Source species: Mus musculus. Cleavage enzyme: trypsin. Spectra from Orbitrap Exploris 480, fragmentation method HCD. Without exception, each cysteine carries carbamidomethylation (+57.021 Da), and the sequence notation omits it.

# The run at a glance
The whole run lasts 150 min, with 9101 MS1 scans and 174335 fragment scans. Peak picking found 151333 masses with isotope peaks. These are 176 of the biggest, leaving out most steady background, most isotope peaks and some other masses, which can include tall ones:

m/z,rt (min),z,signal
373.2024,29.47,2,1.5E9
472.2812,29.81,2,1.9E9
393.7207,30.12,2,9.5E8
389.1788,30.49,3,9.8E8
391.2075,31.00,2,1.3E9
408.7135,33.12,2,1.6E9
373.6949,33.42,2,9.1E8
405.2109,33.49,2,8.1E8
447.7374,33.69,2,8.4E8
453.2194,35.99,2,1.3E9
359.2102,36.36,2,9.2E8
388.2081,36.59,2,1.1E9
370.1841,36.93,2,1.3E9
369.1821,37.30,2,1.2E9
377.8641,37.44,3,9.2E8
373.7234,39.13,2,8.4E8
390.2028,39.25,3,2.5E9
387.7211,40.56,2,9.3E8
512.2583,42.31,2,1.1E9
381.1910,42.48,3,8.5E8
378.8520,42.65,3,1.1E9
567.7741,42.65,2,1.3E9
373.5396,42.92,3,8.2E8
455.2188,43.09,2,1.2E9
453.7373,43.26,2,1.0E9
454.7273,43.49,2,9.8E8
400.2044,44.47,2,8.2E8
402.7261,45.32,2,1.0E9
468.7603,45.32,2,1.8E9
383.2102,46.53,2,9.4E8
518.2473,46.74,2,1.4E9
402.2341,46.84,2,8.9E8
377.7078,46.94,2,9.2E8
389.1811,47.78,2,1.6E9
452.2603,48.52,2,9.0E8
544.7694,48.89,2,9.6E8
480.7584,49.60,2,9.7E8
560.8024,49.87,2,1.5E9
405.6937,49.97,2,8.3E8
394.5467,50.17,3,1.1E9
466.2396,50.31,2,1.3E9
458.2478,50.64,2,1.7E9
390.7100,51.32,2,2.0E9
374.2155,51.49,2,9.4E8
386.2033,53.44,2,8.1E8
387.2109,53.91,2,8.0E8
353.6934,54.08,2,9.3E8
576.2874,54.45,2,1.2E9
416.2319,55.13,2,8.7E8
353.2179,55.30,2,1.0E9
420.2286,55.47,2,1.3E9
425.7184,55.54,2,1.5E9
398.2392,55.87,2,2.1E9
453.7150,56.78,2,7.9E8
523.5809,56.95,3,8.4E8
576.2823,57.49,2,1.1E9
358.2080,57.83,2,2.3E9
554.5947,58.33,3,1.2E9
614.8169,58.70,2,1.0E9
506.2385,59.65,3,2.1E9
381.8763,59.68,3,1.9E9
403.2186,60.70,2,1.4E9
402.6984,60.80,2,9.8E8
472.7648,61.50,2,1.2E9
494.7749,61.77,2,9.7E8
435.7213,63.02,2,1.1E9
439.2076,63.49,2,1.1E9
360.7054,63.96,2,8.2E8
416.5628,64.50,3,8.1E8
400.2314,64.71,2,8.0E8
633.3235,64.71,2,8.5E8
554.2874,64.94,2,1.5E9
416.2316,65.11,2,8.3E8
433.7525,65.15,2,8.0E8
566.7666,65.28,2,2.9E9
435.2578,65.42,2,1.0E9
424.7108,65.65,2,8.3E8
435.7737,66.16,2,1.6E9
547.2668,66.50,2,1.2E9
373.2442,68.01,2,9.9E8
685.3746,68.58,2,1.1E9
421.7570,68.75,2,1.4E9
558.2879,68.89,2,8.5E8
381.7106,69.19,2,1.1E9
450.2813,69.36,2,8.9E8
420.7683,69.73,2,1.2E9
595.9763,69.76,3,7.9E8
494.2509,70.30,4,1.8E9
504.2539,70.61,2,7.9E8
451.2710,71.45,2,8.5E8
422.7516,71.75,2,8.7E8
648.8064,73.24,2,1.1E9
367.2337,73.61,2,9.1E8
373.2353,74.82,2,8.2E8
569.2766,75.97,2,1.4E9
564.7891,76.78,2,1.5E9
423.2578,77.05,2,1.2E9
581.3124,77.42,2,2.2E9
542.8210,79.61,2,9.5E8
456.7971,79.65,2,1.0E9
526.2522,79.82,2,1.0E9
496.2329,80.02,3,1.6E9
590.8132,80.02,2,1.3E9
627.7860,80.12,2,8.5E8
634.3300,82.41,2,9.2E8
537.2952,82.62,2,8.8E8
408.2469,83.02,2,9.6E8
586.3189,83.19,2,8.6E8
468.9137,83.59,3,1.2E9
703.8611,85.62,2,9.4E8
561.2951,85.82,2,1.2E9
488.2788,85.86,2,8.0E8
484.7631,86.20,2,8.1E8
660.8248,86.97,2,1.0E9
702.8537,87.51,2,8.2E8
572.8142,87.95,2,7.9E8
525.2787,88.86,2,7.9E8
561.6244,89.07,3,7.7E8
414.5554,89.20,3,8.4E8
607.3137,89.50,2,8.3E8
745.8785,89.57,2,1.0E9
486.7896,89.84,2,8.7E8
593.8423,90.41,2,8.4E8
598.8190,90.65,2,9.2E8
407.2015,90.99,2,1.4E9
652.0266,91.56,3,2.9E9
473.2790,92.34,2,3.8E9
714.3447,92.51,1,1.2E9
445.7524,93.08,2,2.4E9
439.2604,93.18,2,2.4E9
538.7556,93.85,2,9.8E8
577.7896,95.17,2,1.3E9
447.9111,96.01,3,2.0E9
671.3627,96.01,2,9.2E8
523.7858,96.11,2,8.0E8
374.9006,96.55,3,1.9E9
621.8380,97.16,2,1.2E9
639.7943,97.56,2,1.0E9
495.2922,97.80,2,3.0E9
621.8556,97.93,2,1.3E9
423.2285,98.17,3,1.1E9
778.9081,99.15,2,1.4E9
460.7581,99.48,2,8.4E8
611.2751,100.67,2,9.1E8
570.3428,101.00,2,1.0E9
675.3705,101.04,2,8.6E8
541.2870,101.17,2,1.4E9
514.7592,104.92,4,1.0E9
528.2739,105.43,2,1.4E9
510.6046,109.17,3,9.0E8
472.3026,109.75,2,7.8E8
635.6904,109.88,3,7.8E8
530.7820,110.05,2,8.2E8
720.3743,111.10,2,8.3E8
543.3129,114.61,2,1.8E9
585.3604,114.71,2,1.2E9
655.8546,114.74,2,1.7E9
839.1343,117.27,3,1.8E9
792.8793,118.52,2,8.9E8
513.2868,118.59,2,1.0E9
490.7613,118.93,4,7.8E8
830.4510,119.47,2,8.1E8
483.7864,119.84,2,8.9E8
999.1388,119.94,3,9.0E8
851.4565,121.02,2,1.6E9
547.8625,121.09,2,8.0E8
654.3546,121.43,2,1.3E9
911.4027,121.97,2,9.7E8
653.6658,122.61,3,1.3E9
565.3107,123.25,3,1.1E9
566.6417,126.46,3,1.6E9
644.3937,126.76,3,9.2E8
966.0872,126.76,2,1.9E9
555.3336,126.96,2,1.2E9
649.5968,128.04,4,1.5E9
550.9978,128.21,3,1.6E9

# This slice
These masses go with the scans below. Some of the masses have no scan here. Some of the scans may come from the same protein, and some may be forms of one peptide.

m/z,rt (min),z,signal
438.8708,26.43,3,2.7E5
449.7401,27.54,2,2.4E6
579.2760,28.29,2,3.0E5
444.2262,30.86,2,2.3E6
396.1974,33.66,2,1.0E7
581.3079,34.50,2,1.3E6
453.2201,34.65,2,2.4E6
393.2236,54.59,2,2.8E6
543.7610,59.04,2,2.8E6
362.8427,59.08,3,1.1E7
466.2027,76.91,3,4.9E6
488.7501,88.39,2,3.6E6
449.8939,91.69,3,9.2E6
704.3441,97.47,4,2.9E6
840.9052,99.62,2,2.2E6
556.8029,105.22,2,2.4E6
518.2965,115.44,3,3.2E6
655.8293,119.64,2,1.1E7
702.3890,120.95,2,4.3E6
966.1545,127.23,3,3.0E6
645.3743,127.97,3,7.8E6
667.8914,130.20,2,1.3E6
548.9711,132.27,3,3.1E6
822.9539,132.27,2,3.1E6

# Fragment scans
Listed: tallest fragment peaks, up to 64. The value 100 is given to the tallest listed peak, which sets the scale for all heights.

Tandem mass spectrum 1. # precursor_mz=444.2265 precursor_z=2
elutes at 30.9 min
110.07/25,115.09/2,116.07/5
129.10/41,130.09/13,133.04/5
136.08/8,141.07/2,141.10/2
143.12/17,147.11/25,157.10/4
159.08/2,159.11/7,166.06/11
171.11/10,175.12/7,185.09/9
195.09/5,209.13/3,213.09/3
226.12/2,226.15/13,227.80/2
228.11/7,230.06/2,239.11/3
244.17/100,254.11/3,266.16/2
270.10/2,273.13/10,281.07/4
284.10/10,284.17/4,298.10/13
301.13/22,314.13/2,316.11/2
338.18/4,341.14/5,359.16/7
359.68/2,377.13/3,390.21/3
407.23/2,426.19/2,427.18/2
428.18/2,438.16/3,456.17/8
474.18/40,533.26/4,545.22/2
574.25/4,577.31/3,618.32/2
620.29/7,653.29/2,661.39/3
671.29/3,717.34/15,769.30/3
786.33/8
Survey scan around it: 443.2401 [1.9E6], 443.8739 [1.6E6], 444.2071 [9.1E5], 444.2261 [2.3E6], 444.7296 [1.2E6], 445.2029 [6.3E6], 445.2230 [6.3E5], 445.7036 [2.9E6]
Best hit: VAPSSSDPK
Confidence: confident
Other contenders: none
From: Cap-specific mRNA (nucleoside-2'-O-)-methyltransferase 1 (Cmtr1, Q9DBC3)
Peak assignments:
* 147.11 = y1
* 244.17 = y2
* 533.26 = y5
* 620.29 = y6
* 717.34 = y7
* 171.11 = b2
* 129.10 = y1-H2O
* 130.09 = y1-NH3
* 226.15 = y2-H2O
* 143.12 = a2
* 359.16 = int(PSSS)
* 377.13 = int(SSSD)
* 474.18 = int(PSSSD)

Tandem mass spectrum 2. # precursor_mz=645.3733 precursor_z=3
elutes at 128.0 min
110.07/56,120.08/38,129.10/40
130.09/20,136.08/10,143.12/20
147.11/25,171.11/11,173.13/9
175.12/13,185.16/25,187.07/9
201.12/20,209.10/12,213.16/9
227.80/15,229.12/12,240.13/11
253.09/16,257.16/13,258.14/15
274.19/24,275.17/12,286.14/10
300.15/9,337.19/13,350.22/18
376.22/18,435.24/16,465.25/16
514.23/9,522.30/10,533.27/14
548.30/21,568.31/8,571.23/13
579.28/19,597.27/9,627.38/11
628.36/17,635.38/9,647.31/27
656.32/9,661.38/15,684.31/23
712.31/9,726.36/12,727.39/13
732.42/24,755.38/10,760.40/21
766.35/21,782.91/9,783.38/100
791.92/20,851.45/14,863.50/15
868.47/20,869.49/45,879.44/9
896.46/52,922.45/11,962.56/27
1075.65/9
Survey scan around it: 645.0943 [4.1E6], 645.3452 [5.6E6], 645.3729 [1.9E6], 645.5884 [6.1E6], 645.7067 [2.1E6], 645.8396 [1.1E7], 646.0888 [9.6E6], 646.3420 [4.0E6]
Best hit: ISAIHILDVLVLNGSDVR
Confidence: confident
Other contenders: none
From: Cap-specific mRNA (nucleoside-2'-O-)-methyltransferase 1 (Cmtr1, Q9DBC3)
Peak assignments:
* 175.12 = y1
* 274.19 = y2
* 533.27 = y5
* 647.31 = y6
* 760.40 = y7
* 201.12 = b2
* 522.30 = b5
* 635.38 = b6
* 863.50 = b8
* 962.56 = b9
* 1075.65 = b10
* 257.16 = y2-NH3
* 173.13 = a2
* 110.07 = immonium H

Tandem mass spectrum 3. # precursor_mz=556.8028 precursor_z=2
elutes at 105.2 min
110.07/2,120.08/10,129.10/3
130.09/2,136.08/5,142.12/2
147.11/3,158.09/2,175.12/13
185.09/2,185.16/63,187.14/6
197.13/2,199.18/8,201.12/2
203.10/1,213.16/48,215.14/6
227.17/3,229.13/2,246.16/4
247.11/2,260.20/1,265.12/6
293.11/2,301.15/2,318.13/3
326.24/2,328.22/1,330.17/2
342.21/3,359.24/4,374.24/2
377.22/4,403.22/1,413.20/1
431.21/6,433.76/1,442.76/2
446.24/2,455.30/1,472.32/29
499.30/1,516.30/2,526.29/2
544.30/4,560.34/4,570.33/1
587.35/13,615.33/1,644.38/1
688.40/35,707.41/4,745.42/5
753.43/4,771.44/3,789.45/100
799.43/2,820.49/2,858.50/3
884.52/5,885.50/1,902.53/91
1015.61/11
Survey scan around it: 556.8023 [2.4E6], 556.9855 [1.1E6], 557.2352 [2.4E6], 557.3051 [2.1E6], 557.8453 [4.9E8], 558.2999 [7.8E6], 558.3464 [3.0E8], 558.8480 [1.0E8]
Best hit: EYLFSVNIK
Confidence: fairly confident
Other contenders: none
From: Cap-specific mRNA (nucleoside-2'-O-)-methyltransferase 1 (Cmtr1, Q9DBC3)
Peak assignments:
* 147.11 = y1
* 260.20 = y2
* 374.24 = y3
* 560.34 = y5
* 707.41 = y6
* 820.49 = y7
* 293.11 = b2
* 129.10 = y1-H2O
* 130.09 = y1-NH3
* 455.30 = y4-H2O
* 265.12 = a2
* 120.08 = immonium F
* 136.08 = immonium Y

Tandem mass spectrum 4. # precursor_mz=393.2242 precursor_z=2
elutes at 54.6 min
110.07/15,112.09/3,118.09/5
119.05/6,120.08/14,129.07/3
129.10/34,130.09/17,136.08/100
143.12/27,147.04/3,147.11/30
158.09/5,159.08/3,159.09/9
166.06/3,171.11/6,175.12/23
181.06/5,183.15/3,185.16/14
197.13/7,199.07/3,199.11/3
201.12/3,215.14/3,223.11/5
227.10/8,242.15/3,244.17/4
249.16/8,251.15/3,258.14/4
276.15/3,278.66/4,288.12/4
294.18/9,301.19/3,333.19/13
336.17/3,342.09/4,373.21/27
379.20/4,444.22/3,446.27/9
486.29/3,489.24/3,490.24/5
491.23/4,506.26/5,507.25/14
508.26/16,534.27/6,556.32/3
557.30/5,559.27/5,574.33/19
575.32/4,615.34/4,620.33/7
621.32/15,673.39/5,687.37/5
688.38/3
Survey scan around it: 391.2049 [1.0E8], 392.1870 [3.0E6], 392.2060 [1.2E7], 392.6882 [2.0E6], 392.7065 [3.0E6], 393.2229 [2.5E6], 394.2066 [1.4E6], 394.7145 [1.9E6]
Best hit: AVELPEK
Confidence: tentative
Other contenders: AVEIPEK, tentative
From: Unconventional myosin-IXb (Myo9b, Q9QY06) (or a close relative)
Peak assignments, assuming the first:
* 147.11 = y1
* 276.15 = y2
* 373.21 = y3
* 486.29 = y4
* 615.34 = y5
* 171.11 = b2
* 129.10 = y1-H2O
* 130.09 = y1-NH3
* 258.14 = y2-H2O
* 621.32 = b6-H2O
* 143.12 = a2

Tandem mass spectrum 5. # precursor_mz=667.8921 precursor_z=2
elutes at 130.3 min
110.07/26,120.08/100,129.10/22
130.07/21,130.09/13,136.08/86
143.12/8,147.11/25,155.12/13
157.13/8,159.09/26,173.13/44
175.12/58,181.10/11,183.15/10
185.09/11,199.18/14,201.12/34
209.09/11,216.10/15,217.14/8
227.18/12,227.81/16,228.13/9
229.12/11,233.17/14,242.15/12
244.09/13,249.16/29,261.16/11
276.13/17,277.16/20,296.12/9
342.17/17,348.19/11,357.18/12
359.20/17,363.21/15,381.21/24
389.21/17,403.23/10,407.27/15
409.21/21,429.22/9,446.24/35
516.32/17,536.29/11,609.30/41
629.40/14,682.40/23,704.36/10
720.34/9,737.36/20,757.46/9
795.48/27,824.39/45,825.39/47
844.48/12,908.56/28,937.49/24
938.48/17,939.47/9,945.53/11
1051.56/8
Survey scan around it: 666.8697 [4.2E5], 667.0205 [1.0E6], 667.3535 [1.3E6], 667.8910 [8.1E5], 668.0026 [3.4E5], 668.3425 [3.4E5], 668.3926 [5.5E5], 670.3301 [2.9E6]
Best hit: EPSILLFQFIK
Confidence: confident
Other contenders: none
From: Guanine nucleotide exchange factor subunit RIC1 (Ric1, Q69ZJ7)
Peak assignments:
* 147.11 = y1
* 407.27 = y3
* 682.40 = y5
* 795.48 = y6
* 908.56 = y7
* 129.10 = y1-H2O
* 130.09 = y1-NH3
* 209.09 = b2-H2O
* 296.12 = b3-H2O
* 409.21 = b4-H2O
* 536.29 = int(LFQF)
* 120.08 = immonium F
Further peaks fit a co-eluting peptide: YLALQDLMLLSQYSPSR/3 at m/z 666.68, with y1 175.12, b2 277.16, b3 348.19, y3 359.20, y4 446.24, y5 609.30, b6 704.36, y6 737.36, y7 824.39

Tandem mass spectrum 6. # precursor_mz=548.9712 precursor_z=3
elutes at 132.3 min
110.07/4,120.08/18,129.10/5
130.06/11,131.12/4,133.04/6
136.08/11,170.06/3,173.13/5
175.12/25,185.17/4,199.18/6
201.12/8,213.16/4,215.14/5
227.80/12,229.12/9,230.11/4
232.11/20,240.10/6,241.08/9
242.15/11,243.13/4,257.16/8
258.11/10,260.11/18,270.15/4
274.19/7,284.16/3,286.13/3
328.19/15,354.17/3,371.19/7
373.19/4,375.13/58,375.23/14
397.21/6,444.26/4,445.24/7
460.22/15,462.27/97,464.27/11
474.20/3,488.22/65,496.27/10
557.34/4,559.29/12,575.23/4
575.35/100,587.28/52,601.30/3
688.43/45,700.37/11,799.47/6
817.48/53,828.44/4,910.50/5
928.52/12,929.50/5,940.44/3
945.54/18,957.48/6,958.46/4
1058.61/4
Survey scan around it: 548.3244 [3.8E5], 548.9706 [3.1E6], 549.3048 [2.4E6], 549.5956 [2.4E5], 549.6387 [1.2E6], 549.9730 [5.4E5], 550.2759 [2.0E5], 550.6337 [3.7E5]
Best hit: CVDLVIQELISTVR
Confidence: confident
Other contenders: none
From: Dynamin-2 (Dnm2, P39054)
Peak assignments:
* 175.12 = y1
* 274.19 = y2
* 375.23 = y3
* 462.27 = y4
* 575.35 = y5
* 688.43 = y6
* 817.48 = y7
* 945.54 = y8
* 1058.61 = y9
* 260.11 = b2
* 375.13 = b3
* 488.22 = b4
* 587.28 = b5
* 700.37 = b6
* 957.48 = b8
* 257.16 = y2-NH3
* 444.26 = y4-H2O
* 445.24 = y4-NH3
* 557.34 = y5-H2O
* 799.47 = y7-H2O
* 464.27 = y8-H2O++
* 940.44 = b8-NH3
* 133.04 = a1
* 232.11 = a2
* 460.22 = a4
* 559.29 = a5
* 173.13 = int(IS-CO)
* 201.12 = int(IS)
* 215.14 = int(EL-CO)
* 229.12 = int(DL)
* 230.11 = int(QE-CO)
* 240.10 = int(QE-H2O)
* 242.15 = int(IQ)
* 243.13 = int(EL)
* 258.11 = int(QE)
* 328.19 = int(VDL)
* 371.19 = int(IQE)

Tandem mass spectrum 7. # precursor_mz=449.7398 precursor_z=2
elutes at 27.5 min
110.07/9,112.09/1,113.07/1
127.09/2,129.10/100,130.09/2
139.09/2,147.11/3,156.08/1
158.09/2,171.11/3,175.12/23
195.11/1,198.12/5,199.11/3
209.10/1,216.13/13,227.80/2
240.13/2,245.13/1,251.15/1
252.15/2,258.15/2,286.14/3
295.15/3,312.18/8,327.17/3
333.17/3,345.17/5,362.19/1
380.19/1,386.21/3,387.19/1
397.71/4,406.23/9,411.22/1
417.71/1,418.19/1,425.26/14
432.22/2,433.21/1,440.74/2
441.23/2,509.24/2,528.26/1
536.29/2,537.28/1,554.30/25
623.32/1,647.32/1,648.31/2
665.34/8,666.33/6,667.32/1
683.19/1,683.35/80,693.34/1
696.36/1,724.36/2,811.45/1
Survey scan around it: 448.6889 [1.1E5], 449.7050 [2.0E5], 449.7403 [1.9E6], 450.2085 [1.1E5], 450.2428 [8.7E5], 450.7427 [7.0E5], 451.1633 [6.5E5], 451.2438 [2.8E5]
Best hit: SKEELHR
Confidence: confident
Other contenders: none
From: Gem-associated protein 5 (Gemin5, Q8BX17)
Peak assignments:
* 175.12 = y1
* 312.18 = y2
* 425.26 = y3
* 554.30 = y4
* 683.35 = y5
* 811.45 = y6
* 406.23 = y6++
* 216.13 = b2
* 345.17 = b3
* 724.36 = b6
* 158.09 = y1-NH3
* 295.15 = y2-NH3
* 536.29 = y4-H2O
* 665.34 = y5-H2O
* 333.17 = y5-H2O++
* 397.71 = y6-NH3++
* 198.12 = b2-H2O
* 199.11 = b2-NH3
* 327.17 = b3-H2O
* 696.36 = a6
* 440.74 = parent-H2O++
* 441.23 = parent-NH3++
* 240.13 = int(KE-H2O)
* 251.15 = int(LH)
* 258.15 = int(KE)
* 380.19 = int(ELH)
* 509.24 = int(EELH)
* 110.07 = immonium H
* 112.09 = immonium R-NH3

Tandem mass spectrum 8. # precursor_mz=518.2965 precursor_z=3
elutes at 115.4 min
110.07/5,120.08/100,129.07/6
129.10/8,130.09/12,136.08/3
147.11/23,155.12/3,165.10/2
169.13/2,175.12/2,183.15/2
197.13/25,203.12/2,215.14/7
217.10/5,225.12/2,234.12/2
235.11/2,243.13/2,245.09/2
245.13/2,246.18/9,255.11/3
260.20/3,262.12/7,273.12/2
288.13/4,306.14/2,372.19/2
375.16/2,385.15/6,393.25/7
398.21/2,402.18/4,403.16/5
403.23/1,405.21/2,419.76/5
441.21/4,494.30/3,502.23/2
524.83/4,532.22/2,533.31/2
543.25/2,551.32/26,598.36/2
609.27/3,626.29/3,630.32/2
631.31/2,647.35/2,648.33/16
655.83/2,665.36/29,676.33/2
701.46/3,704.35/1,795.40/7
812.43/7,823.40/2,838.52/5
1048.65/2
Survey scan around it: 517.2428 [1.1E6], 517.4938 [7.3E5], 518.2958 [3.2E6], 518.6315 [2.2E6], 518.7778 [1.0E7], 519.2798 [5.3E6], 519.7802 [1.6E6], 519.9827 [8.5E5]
Best hit: LEDFPIHAITGVLK
Confidence: confident
Other contenders: none
From: Unconventional myosin-IXb (Myo9b, Q9QY06)
Peak assignments:
* 147.11 = y1
* 260.20 = y2
* 701.46 = y7
* 838.52 = y8
* 419.76 = y8++
* 1048.65 = y10
* 524.83 = y10++
* 598.36 = y11++
* 243.13 = b2
* 647.35 = b12++
* 129.10 = y1-H2O
* 130.09 = y1-NH3
* 225.12 = b2-H2O
* 215.14 = a2
* 245.13 = int(FP)
* 110.07 = immonium H
* 120.08 = immonium F

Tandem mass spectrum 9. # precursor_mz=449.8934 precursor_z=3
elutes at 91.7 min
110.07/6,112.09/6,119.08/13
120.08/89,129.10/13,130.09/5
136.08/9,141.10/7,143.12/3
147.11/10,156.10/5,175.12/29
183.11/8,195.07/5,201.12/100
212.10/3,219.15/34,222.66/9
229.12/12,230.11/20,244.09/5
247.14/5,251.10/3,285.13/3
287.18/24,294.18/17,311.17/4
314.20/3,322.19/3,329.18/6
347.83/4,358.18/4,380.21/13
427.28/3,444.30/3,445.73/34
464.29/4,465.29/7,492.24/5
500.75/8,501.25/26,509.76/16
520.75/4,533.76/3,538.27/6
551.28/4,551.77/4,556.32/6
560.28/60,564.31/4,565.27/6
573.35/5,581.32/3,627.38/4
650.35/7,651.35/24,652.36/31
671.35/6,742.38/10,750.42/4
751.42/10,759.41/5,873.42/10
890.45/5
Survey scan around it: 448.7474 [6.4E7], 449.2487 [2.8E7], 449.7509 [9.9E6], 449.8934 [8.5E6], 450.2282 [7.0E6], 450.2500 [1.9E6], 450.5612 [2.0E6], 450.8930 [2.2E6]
Best hit: DLTQMADELRR
Confidence: confident
Other contenders: none
From: N-alpha-acetyltransferase 10 (Naa10, Q9QY36)
Peak assignments:
* 175.12 = y1
* 444.30 = y3
* 222.66 = y3++
* 573.35 = y4
* 287.18 = y4++
* 759.41 = y6
* 380.21 = y6++
* 890.45 = y7
* 445.73 = y7++
* 509.76 = y8++
* 560.28 = y9++
* 229.12 = b2
* 314.20 = y2-NH3
* 427.28 = y3-NH3
* 556.32 = y4-NH3
* 671.35 = y5-NH3
* 742.38 = y6-NH3
* 873.42 = y7-NH3
* 500.75 = y8-H2O++
* 501.25 = y8-NH3++
* 551.28 = y9-H2O++
* 551.77 = y9-NH3++
* 201.12 = a2
* 212.10 = int(TQ-H2O)
* 230.11 = int(TQ)
* 112.09 = immonium R-NH3

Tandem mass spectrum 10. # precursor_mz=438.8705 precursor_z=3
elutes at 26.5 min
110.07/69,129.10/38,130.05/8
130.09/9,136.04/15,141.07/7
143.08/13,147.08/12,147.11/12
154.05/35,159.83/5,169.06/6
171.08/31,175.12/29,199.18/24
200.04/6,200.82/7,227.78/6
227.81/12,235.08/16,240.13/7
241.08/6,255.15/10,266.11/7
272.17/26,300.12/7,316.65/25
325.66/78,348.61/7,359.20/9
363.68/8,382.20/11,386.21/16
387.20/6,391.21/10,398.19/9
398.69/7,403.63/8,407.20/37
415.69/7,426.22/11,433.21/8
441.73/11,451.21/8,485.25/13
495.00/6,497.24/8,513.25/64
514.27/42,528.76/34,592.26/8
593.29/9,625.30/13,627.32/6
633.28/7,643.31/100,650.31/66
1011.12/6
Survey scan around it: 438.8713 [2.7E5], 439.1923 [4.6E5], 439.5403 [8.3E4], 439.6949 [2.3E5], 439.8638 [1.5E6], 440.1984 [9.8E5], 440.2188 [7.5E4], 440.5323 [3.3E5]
Best hit: EESSTHREPSR
Confidence: confident
Other contenders: none
From: Unconventional myosin-IXb (Myo9b, Q9QY06)
Peak assignments:
* 175.12 = y1
* 359.20 = y3
* 391.21 = y6++
* 441.73 = y7++
* 485.25 = y8++
* 528.76 = y9++
* 593.29 = y10++
* 627.32 = y5-NH3
* 382.20 = y6-H2O++
* 433.21 = y7-NH3++
* 241.08 = b2-H2O
* 110.07 = immonium H

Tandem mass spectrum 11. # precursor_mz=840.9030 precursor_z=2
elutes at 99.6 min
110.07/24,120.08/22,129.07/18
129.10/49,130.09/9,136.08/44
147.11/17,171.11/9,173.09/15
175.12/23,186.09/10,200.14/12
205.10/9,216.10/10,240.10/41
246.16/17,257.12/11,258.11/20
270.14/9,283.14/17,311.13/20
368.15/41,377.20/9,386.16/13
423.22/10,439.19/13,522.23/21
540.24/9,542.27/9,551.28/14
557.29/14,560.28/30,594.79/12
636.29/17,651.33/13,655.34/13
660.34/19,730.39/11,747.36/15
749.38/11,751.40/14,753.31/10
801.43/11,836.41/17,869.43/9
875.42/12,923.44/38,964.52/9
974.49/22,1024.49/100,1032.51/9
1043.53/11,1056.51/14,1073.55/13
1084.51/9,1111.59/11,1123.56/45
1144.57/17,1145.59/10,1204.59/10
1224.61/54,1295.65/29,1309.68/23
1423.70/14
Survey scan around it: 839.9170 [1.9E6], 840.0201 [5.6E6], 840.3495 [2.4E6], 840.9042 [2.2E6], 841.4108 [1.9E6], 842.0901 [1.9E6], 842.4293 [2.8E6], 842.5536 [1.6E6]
Best hit: EQQATVTSSIMQAMR
Confidence: confident
Other contenders: none
From: Enhancer of mRNA-decapping protein 4 (Edc4, Q3UJB9)
Peak assignments:
* 175.12 = y1
* 377.20 = y3
* 636.29 = y5
* 749.38 = y6
* 836.41 = y7
* 923.44 = y8
* 1024.49 = y9
* 1123.56 = y10
* 1224.61 = y11
* 1295.65 = y12
* 1423.70 = y13
* 258.11 = b2
* 386.16 = b3
* 240.10 = b2-H2O
* 368.15 = b3-H2O
* 439.19 = b4-H2O
* 540.24 = b5-H2O
* 173.09 = int(AT)
* 257.12 = int(QQ)

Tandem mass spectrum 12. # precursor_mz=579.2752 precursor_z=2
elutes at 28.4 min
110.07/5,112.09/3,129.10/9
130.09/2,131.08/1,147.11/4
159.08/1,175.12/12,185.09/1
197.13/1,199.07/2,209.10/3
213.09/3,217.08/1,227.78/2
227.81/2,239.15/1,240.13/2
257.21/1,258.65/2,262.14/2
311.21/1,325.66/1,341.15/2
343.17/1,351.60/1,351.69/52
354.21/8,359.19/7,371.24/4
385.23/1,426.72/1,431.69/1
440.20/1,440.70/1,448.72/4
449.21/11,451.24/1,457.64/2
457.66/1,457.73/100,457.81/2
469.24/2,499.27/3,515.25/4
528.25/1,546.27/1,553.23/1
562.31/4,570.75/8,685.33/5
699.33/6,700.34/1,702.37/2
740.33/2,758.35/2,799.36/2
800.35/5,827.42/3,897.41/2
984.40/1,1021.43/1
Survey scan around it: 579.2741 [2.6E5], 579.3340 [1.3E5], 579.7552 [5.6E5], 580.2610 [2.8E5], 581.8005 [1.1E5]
Best hit: DSQKPQDPDK
Confidence: fairly confident
Other contenders: none
From: Cap-specific mRNA (nucleoside-2'-O-)-methyltransferase 1 (Cmtr1, Q9DBC3)
Peak assignments:
* 147.11 = y1
* 262.14 = y2
* 359.19 = y3
* 699.33 = y6
* 827.42 = y7
* 799.36 = b7
* 129.10 = y1-H2O
* 130.09 = y1-NH3
* 469.24 = y8-H2O++
* 440.20 = b8-NH3++
* 570.75 = parent-NH3++
* 440.70 = b8-NH3++ iso1

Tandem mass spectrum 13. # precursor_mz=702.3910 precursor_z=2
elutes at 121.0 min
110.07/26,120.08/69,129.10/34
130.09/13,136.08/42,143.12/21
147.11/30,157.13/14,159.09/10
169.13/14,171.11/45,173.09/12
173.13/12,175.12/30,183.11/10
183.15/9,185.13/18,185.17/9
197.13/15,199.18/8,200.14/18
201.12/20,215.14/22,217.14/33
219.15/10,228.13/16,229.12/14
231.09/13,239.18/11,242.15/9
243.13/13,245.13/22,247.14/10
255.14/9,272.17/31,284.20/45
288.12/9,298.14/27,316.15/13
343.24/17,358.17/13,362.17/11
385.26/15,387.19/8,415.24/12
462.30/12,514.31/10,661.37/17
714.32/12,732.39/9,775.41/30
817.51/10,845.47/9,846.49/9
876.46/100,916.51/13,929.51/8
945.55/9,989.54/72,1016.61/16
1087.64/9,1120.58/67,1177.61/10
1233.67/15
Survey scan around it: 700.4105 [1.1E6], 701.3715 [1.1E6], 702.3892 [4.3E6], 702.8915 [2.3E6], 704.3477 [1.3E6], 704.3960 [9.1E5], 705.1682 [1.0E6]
Best hit: VAIMITNFELPR
Confidence: confident
Other contenders: none
From: Anoctamin-6 (Ano6, Q6P9J9)
Peak assignments:
* 175.12 = y1
* 272.17 = y2
* 385.26 = y3
* 661.37 = y5
* 775.41 = y6
* 876.46 = y7
* 989.54 = y8
* 1120.58 = y9
* 1233.67 = y10
* 171.11 = b2
* 284.20 = b3
* 415.24 = b4
* 255.14 = y2-NH3
* 143.12 = a2
* 157.13 = int(AI-CO)
* 185.13 = int(AI)
* 197.13 = int(IT-H2O)
* 215.14 = int(IT)
* 217.14 = int(IM-CO)
* 243.13 = int(EL)
* 245.13 = int(IM)
* 120.08 = immonium F

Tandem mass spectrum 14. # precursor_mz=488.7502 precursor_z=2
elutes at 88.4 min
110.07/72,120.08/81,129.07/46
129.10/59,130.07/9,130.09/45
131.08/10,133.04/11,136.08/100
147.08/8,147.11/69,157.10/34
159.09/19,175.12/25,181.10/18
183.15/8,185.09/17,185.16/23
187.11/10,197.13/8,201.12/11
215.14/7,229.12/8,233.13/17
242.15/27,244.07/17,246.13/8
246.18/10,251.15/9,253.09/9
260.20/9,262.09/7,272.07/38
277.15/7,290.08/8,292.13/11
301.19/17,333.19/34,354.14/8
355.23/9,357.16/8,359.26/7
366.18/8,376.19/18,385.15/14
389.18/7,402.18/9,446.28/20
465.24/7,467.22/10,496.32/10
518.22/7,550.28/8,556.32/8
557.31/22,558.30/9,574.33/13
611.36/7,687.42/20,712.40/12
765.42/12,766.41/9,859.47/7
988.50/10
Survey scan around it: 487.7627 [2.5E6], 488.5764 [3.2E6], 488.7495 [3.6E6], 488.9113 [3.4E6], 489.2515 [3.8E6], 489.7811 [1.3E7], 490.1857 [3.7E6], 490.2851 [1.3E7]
Best hit: ECLQLWK
Confidence: confident
Other contenders: none
From: Cap-specific mRNA (nucleoside-2'-O-)-methyltransferase 1 (Cmtr1, Q9DBC3)
Peak assignments:
* 147.11 = y1
* 333.19 = y2
* 446.28 = y3
* 574.33 = y4
* 687.42 = y5
* 290.08 = b2
* 129.10 = y1-H2O
* 130.09 = y1-NH3
* 556.32 = y4-H2O
* 557.31 = y4-NH3
* 272.07 = b2-H2O
* 385.15 = b3-H2O
* 262.09 = a2
* 355.23 = int(LQL)
* 402.18 = int(CLQ)
* 133.04 = immonium C(cam)
* 159.09 = immonium W
Further peaks fit a co-eluting peptide: SPYQEFTDHLVK/3 at m/z 488.58, with b2 185.09, y2 246.18, y3 359.26, y4 496.32, y7 859.47, y8 988.50

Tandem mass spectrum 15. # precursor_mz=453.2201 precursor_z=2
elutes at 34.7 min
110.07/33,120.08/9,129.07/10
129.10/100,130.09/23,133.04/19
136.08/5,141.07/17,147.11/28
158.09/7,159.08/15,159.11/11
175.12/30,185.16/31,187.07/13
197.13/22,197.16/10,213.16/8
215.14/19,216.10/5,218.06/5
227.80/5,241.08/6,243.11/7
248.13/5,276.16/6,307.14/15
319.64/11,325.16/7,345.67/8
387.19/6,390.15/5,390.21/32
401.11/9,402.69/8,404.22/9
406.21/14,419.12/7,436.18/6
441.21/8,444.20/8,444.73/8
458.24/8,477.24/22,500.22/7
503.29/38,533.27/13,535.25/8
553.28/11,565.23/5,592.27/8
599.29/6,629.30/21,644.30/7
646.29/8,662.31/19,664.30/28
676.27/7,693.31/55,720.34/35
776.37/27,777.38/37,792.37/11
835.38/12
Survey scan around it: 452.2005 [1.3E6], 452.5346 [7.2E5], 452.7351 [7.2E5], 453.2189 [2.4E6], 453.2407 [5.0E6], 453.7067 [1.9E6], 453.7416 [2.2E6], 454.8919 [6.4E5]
Best hit: TGGHFVCK
Confidence: confident
Other contenders: none
From: Cap-specific mRNA (nucleoside-2'-O-)-methyltransferase 1 (Cmtr1, Q9DBC3)
Peak assignments:
* 147.11 = y1
* 307.14 = y2
* 406.21 = y3
* 553.28 = y4
* 345.67 = y5++
* 402.69 = y7++
* 159.08 = b2
* 216.10 = b3
* 500.22 = b5
* 599.29 = b6
* 129.10 = y1-H2O
* 130.09 = y1-NH3
* 141.07 = b2-H2O
* 110.07 = immonium H
* 120.08 = immonium F
* 133.04 = immonium C(cam)

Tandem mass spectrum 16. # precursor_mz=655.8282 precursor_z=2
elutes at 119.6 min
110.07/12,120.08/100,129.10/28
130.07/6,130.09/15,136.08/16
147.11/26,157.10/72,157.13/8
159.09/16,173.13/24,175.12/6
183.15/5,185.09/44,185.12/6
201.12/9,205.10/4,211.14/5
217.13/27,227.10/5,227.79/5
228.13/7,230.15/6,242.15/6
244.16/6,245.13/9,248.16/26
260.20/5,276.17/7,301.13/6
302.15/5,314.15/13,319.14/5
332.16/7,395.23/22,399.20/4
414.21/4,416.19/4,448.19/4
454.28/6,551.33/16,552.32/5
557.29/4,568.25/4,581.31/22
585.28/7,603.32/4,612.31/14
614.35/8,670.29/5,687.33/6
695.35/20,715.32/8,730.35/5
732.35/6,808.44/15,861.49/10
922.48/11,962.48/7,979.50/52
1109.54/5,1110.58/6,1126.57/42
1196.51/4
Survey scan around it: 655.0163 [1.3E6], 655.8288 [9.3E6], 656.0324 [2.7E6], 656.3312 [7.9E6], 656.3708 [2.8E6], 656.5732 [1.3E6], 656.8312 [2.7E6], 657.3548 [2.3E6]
Best hit: SPFGNLNWFTK
Confidence: confident
Other contenders: none
From: Anoctamin-6 (Ano6, Q6P9J9)
Peak assignments:
* 147.11 = y1
* 248.16 = y2
* 395.23 = y3
* 581.31 = y4
* 695.35 = y5
* 808.44 = y6
* 922.48 = y7
* 979.50 = y8
* 1126.57 = y9
* 612.31 = y10++
* 185.09 = b2
* 332.16 = b3
* 730.35 = b7
* 129.10 = y1-H2O
* 130.09 = y1-NH3
* 230.15 = y2-H2O
* 962.48 = y8-NH3
* 1109.54 = y9-NH3
* 314.15 = b3-H2O
* 157.10 = a2
* 205.10 = int(FG)
* 217.13 = int(PF-CO)
* 228.13 = int(NL)
* 245.13 = int(PF)
* 301.13 = int(NW)
* 302.15 = int(PFG)
* 414.21 = int(LNW)
* 416.19 = int(PFGN)
* 448.19 = int(NWF)
* 120.08 = immonium F
* 159.09 = immonium W

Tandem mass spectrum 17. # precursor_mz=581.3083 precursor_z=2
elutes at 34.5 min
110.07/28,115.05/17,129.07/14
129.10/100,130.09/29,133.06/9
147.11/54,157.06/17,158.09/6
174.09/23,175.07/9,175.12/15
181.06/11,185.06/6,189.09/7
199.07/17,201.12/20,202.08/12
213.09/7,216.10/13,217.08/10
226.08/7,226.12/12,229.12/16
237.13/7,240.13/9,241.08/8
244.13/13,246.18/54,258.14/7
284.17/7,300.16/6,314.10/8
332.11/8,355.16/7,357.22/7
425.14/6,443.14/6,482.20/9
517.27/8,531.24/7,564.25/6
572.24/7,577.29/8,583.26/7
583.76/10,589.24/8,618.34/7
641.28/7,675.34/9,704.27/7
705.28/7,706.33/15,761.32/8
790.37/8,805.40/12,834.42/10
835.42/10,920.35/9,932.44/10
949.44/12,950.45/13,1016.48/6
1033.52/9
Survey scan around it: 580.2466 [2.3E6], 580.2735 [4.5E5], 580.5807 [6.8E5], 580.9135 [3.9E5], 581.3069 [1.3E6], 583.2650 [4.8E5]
Best hit: KDIVETSNQK
Confidence: confident
Other contenders: none
From: Cap-specific mRNA (nucleoside-2'-O-)-methyltransferase 1 (Cmtr1, Q9DBC3)
Peak assignments:
* 147.11 = y1
* 577.29 = y5
* 706.33 = y6
* 805.40 = y7
* 1033.52 = y9
* 517.27 = y9++
* 244.13 = b2
* 357.22 = b3
* 129.10 = y1-H2O
* 130.09 = y1-NH3
* 258.14 = y2-NH3
* 1016.48 = y9-NH3
* 226.12 = b2-H2O

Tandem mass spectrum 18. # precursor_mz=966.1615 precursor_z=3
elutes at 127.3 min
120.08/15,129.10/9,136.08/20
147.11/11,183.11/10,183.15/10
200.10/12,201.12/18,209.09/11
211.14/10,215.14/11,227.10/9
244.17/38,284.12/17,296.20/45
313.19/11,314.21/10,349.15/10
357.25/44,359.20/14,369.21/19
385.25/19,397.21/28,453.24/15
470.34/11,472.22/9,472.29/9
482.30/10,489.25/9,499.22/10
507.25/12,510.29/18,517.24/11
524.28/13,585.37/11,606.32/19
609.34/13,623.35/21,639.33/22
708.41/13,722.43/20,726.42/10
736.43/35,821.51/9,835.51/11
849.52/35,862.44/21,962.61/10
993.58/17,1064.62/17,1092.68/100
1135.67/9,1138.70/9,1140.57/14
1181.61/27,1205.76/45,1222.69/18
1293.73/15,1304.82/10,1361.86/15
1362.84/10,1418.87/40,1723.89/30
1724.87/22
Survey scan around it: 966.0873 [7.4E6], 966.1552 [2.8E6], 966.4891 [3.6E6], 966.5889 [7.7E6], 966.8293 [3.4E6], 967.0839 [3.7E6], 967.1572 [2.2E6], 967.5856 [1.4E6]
Best hit: GFGSSVPEGLIEPDSMASAASALHLLSPR
Confidence: fairly confident
Other contenders: none
From: Enhancer of mRNA-decapping protein 4 (Edc4, Q3UJB9) (or a close relative)
Peak assignments:
* 359.20 = y3
* 472.29 = y4
* 585.37 = y5
* 722.43 = y6
* 835.51 = y7
* 993.58 = y9
* 1064.62 = y10
* 1135.67 = y11
* 1222.69 = y12
* 1293.73 = y13
* 1723.89 = y17
* 862.44 = y17++
* 1181.61 = y23++
* 349.15 = b4
* 517.24 = b6-H2O
* 284.12 = int(PEG)
* 296.20 = int(LLS-H2O)
* 314.21 = int(LLS)
* 397.21 = int(PEGL)
* 510.29 = int(PEGLI)
* 639.33 = int(PEGLIE)
* 120.08 = immonium F

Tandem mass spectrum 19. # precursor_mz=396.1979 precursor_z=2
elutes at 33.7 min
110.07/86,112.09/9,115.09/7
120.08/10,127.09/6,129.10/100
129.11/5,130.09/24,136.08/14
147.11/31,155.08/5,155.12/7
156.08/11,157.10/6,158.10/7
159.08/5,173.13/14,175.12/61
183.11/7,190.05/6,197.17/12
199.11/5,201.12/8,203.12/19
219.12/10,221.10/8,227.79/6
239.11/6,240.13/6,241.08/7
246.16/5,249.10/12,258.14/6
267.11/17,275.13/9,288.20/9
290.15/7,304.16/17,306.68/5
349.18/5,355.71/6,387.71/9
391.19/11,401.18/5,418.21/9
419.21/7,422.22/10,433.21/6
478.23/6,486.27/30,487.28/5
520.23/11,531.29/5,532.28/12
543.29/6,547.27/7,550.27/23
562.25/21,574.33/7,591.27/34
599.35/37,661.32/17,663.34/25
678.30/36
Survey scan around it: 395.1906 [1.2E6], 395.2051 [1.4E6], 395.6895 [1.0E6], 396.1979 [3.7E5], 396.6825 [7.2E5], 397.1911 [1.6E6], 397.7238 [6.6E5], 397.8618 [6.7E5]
Best hit: LSAESER
Confidence: confident
Other contenders: none
From: Gem-associated protein 5 (Gemin5, Q8BX17)
Peak assignments:
* 175.12 = y1
* 304.16 = y2
* 391.19 = y3
* 520.23 = y4
* 591.27 = y5
* 678.30 = y6
* 201.12 = b2
* 183.11 = b2-H2O
* 173.13 = a2
* 112.09 = immonium R-NH3
* 129.11 = immonium R

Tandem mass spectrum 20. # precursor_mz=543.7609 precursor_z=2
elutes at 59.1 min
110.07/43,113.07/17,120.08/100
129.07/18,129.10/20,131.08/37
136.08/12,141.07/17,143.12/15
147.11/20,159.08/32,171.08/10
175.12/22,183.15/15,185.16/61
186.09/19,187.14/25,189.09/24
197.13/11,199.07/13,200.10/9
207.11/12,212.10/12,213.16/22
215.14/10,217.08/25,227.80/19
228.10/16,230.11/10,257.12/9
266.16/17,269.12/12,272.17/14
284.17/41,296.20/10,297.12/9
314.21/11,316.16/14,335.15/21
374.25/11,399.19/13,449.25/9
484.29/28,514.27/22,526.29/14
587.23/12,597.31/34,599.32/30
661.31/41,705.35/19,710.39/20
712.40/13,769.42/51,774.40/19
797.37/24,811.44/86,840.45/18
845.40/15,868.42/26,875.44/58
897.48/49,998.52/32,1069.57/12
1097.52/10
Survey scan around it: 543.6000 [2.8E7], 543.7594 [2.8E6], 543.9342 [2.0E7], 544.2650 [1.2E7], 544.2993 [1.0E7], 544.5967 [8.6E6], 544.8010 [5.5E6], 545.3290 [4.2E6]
Best hit: AAFPLHDCR
Confidence: fairly confident
Other contenders: none
From: Anoctamin-6 (Ano6, Q6P9J9)
Peak assignments:
* 175.12 = y1
* 335.15 = y2
* 587.23 = y4
* 797.37 = y6
* 399.19 = y6++
* 110.07 = immonium H
* 120.08 = immonium F
Further peaks fit a co-eluting peptide: VITIM[Oxidation]QNPR/2 at m/z 544.30, with b2 213.16, y2 272.17, b3 314.21, y4 514.27, y5 661.31, y6 774.40, y7 875.44

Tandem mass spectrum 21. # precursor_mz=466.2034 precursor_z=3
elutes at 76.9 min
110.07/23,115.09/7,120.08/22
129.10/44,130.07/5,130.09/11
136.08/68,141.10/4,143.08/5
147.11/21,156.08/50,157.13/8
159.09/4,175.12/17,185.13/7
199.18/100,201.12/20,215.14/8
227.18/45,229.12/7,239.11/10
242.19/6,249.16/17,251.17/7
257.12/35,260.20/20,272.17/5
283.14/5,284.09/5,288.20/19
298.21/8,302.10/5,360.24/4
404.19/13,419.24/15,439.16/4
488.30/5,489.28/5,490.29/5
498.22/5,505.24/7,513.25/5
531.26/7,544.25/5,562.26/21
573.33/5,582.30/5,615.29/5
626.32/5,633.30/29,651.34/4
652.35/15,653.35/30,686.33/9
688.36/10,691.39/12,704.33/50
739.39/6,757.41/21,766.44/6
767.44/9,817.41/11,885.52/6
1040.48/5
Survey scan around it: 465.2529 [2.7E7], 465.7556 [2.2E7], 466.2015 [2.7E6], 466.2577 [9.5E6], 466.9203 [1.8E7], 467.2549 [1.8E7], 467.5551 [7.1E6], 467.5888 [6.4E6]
Best hit: GDHEFNDYMIR
Confidence: confident
Other contenders: none
From: Cap-specific mRNA (nucleoside-2'-O-)-methyltransferase 1 (Cmtr1, Q9DBC3)
Peak assignments:
* 175.12 = y1
* 288.20 = y2
* 419.24 = y3
* 582.30 = y4
* 544.25 = y8++
* 439.16 = b4
* 283.14 = y4-NH3++
* 110.07 = immonium H
* 120.08 = immonium F
* 136.08 = immonium Y

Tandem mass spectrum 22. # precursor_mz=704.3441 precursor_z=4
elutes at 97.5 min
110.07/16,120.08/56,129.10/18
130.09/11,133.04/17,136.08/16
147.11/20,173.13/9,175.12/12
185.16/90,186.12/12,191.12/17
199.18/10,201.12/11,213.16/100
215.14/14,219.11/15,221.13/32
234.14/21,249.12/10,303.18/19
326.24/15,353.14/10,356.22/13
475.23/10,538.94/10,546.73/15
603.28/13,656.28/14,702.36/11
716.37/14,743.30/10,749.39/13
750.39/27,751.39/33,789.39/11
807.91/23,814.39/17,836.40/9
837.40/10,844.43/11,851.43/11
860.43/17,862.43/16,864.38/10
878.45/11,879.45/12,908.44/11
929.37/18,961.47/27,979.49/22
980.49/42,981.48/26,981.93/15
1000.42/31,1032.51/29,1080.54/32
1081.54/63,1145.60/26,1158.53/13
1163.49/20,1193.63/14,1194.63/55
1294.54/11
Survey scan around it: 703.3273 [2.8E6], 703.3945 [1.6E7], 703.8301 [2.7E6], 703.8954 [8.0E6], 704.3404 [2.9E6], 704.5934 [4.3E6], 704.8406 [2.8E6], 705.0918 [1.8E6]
Best hit: GHSTCLSEGALSPDGTVLATASHDGFVK
Confidence: fairly confident
Other contenders: none
From: Enhancer of mRNA-decapping protein 4 (Edc4, Q3UJB9)
Peak assignments:
* 147.11 = y1
* 702.36 = y6
* 789.39 = y7
* 860.43 = y8
* 961.47 = y9
* 1032.51 = y10
* 1145.60 = y11
* 807.91 = y16++
* 538.94 = y16+++
* 851.43 = y17++
* 656.28 = b6
* 929.37 = b9
* 1000.42 = b10
* 129.10 = y1-H2O
* 130.09 = y1-NH3
* 110.07 = immonium H
* 120.08 = immonium F
* 133.04 = immonium C(cam)

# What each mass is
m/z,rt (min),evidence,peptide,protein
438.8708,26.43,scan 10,EESSTHREPSR,Myo9b
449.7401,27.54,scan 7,SKEELHR,Gemin5
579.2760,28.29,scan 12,DSQKPQDPDK,Cmtr1
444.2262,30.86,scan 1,VAPSSSDPK,Cmtr1
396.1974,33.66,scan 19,LSAESER,Gemin5
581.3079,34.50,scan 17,KDIVETSNQK,Cmtr1
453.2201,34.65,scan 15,TGGHFVCK,Cmtr1
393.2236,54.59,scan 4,AVELPEK (I or L uncertain),Myo9b (or a close relative)
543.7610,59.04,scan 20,AAFPLHDCR,Ano6
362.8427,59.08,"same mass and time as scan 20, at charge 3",AAFPLHDCR,Ano6
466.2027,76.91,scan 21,GDHEFNDYMIR,Cmtr1
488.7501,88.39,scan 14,ECLQLWK,Cmtr1
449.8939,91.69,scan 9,DLTQMADELRR,Naa10
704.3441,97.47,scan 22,GHSTCLSEGALSPDGTVLATASHDGFVK,Edc4
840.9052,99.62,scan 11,EQQATVTSSIMQAMR,Edc4
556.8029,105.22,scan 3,EYLFSVNIK,Cmtr1
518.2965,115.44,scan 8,LEDFPIHAITGVLK,Myo9b
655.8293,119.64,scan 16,SPFGNLNWFTK,Ano6
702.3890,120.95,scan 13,VAIMITNFELPR,Ano6
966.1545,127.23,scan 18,GFGSSVPEGLIEPDSMASAASALHLLSPR,Edc4 (or a close relative)
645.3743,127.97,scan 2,ISAIHILDVLVLNGSDVR,Cmtr1
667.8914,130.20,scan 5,EPSILLFQFIK,Ric1
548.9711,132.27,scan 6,CVDLVIQELISTVR,Dnm2
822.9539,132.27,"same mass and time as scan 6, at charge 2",CVDLVIQELISTVR,Dnm2

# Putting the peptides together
- Scans 1, 2, 3, 12, 14, 15, 17 and 21: 8 peptides of Cap-specific mRNA (nucleoside-2'-O-)-methyltransferase 1 (Cmtr1, Q9DBC3). These scans cover residues 113-122, 396-403, 457-465, 487-497, 533-539, 546-554, 654-671 and 810-819 of its 837 residues.
- Scans 4, 8 and 10: 3 peptides of Unconventional myosin-IXb (Myo9b, Q9QY06). These scans cover residues 1162-1172, 1717-1730 and 1752-1758 of its 2114 residues. 1 of the peptides could also come from a close relative.
- Scans 7 and 19: 2 peptides of Gem-associated protein 5 (Gemin5, Q8BX17). These scans cover residues 857-863 and 1335-1341 of its 1502 residues.
- Scans 11, 18 and 22: 3 peptides of Enhancer of mRNA-decapping protein 4 (Edc4, Q3UJB9). These scans cover residues 295-322, 759-787 and 1238-1252 of its 1406 residues. 1 of the peptides could also come from a close relative.
- Scans 13, 16 and 20: 3 peptides of Anoctamin-6 (Ano6, Q6P9J9). These scans cover residues 157-167, 244-252 and 531-542 of its 911 residues.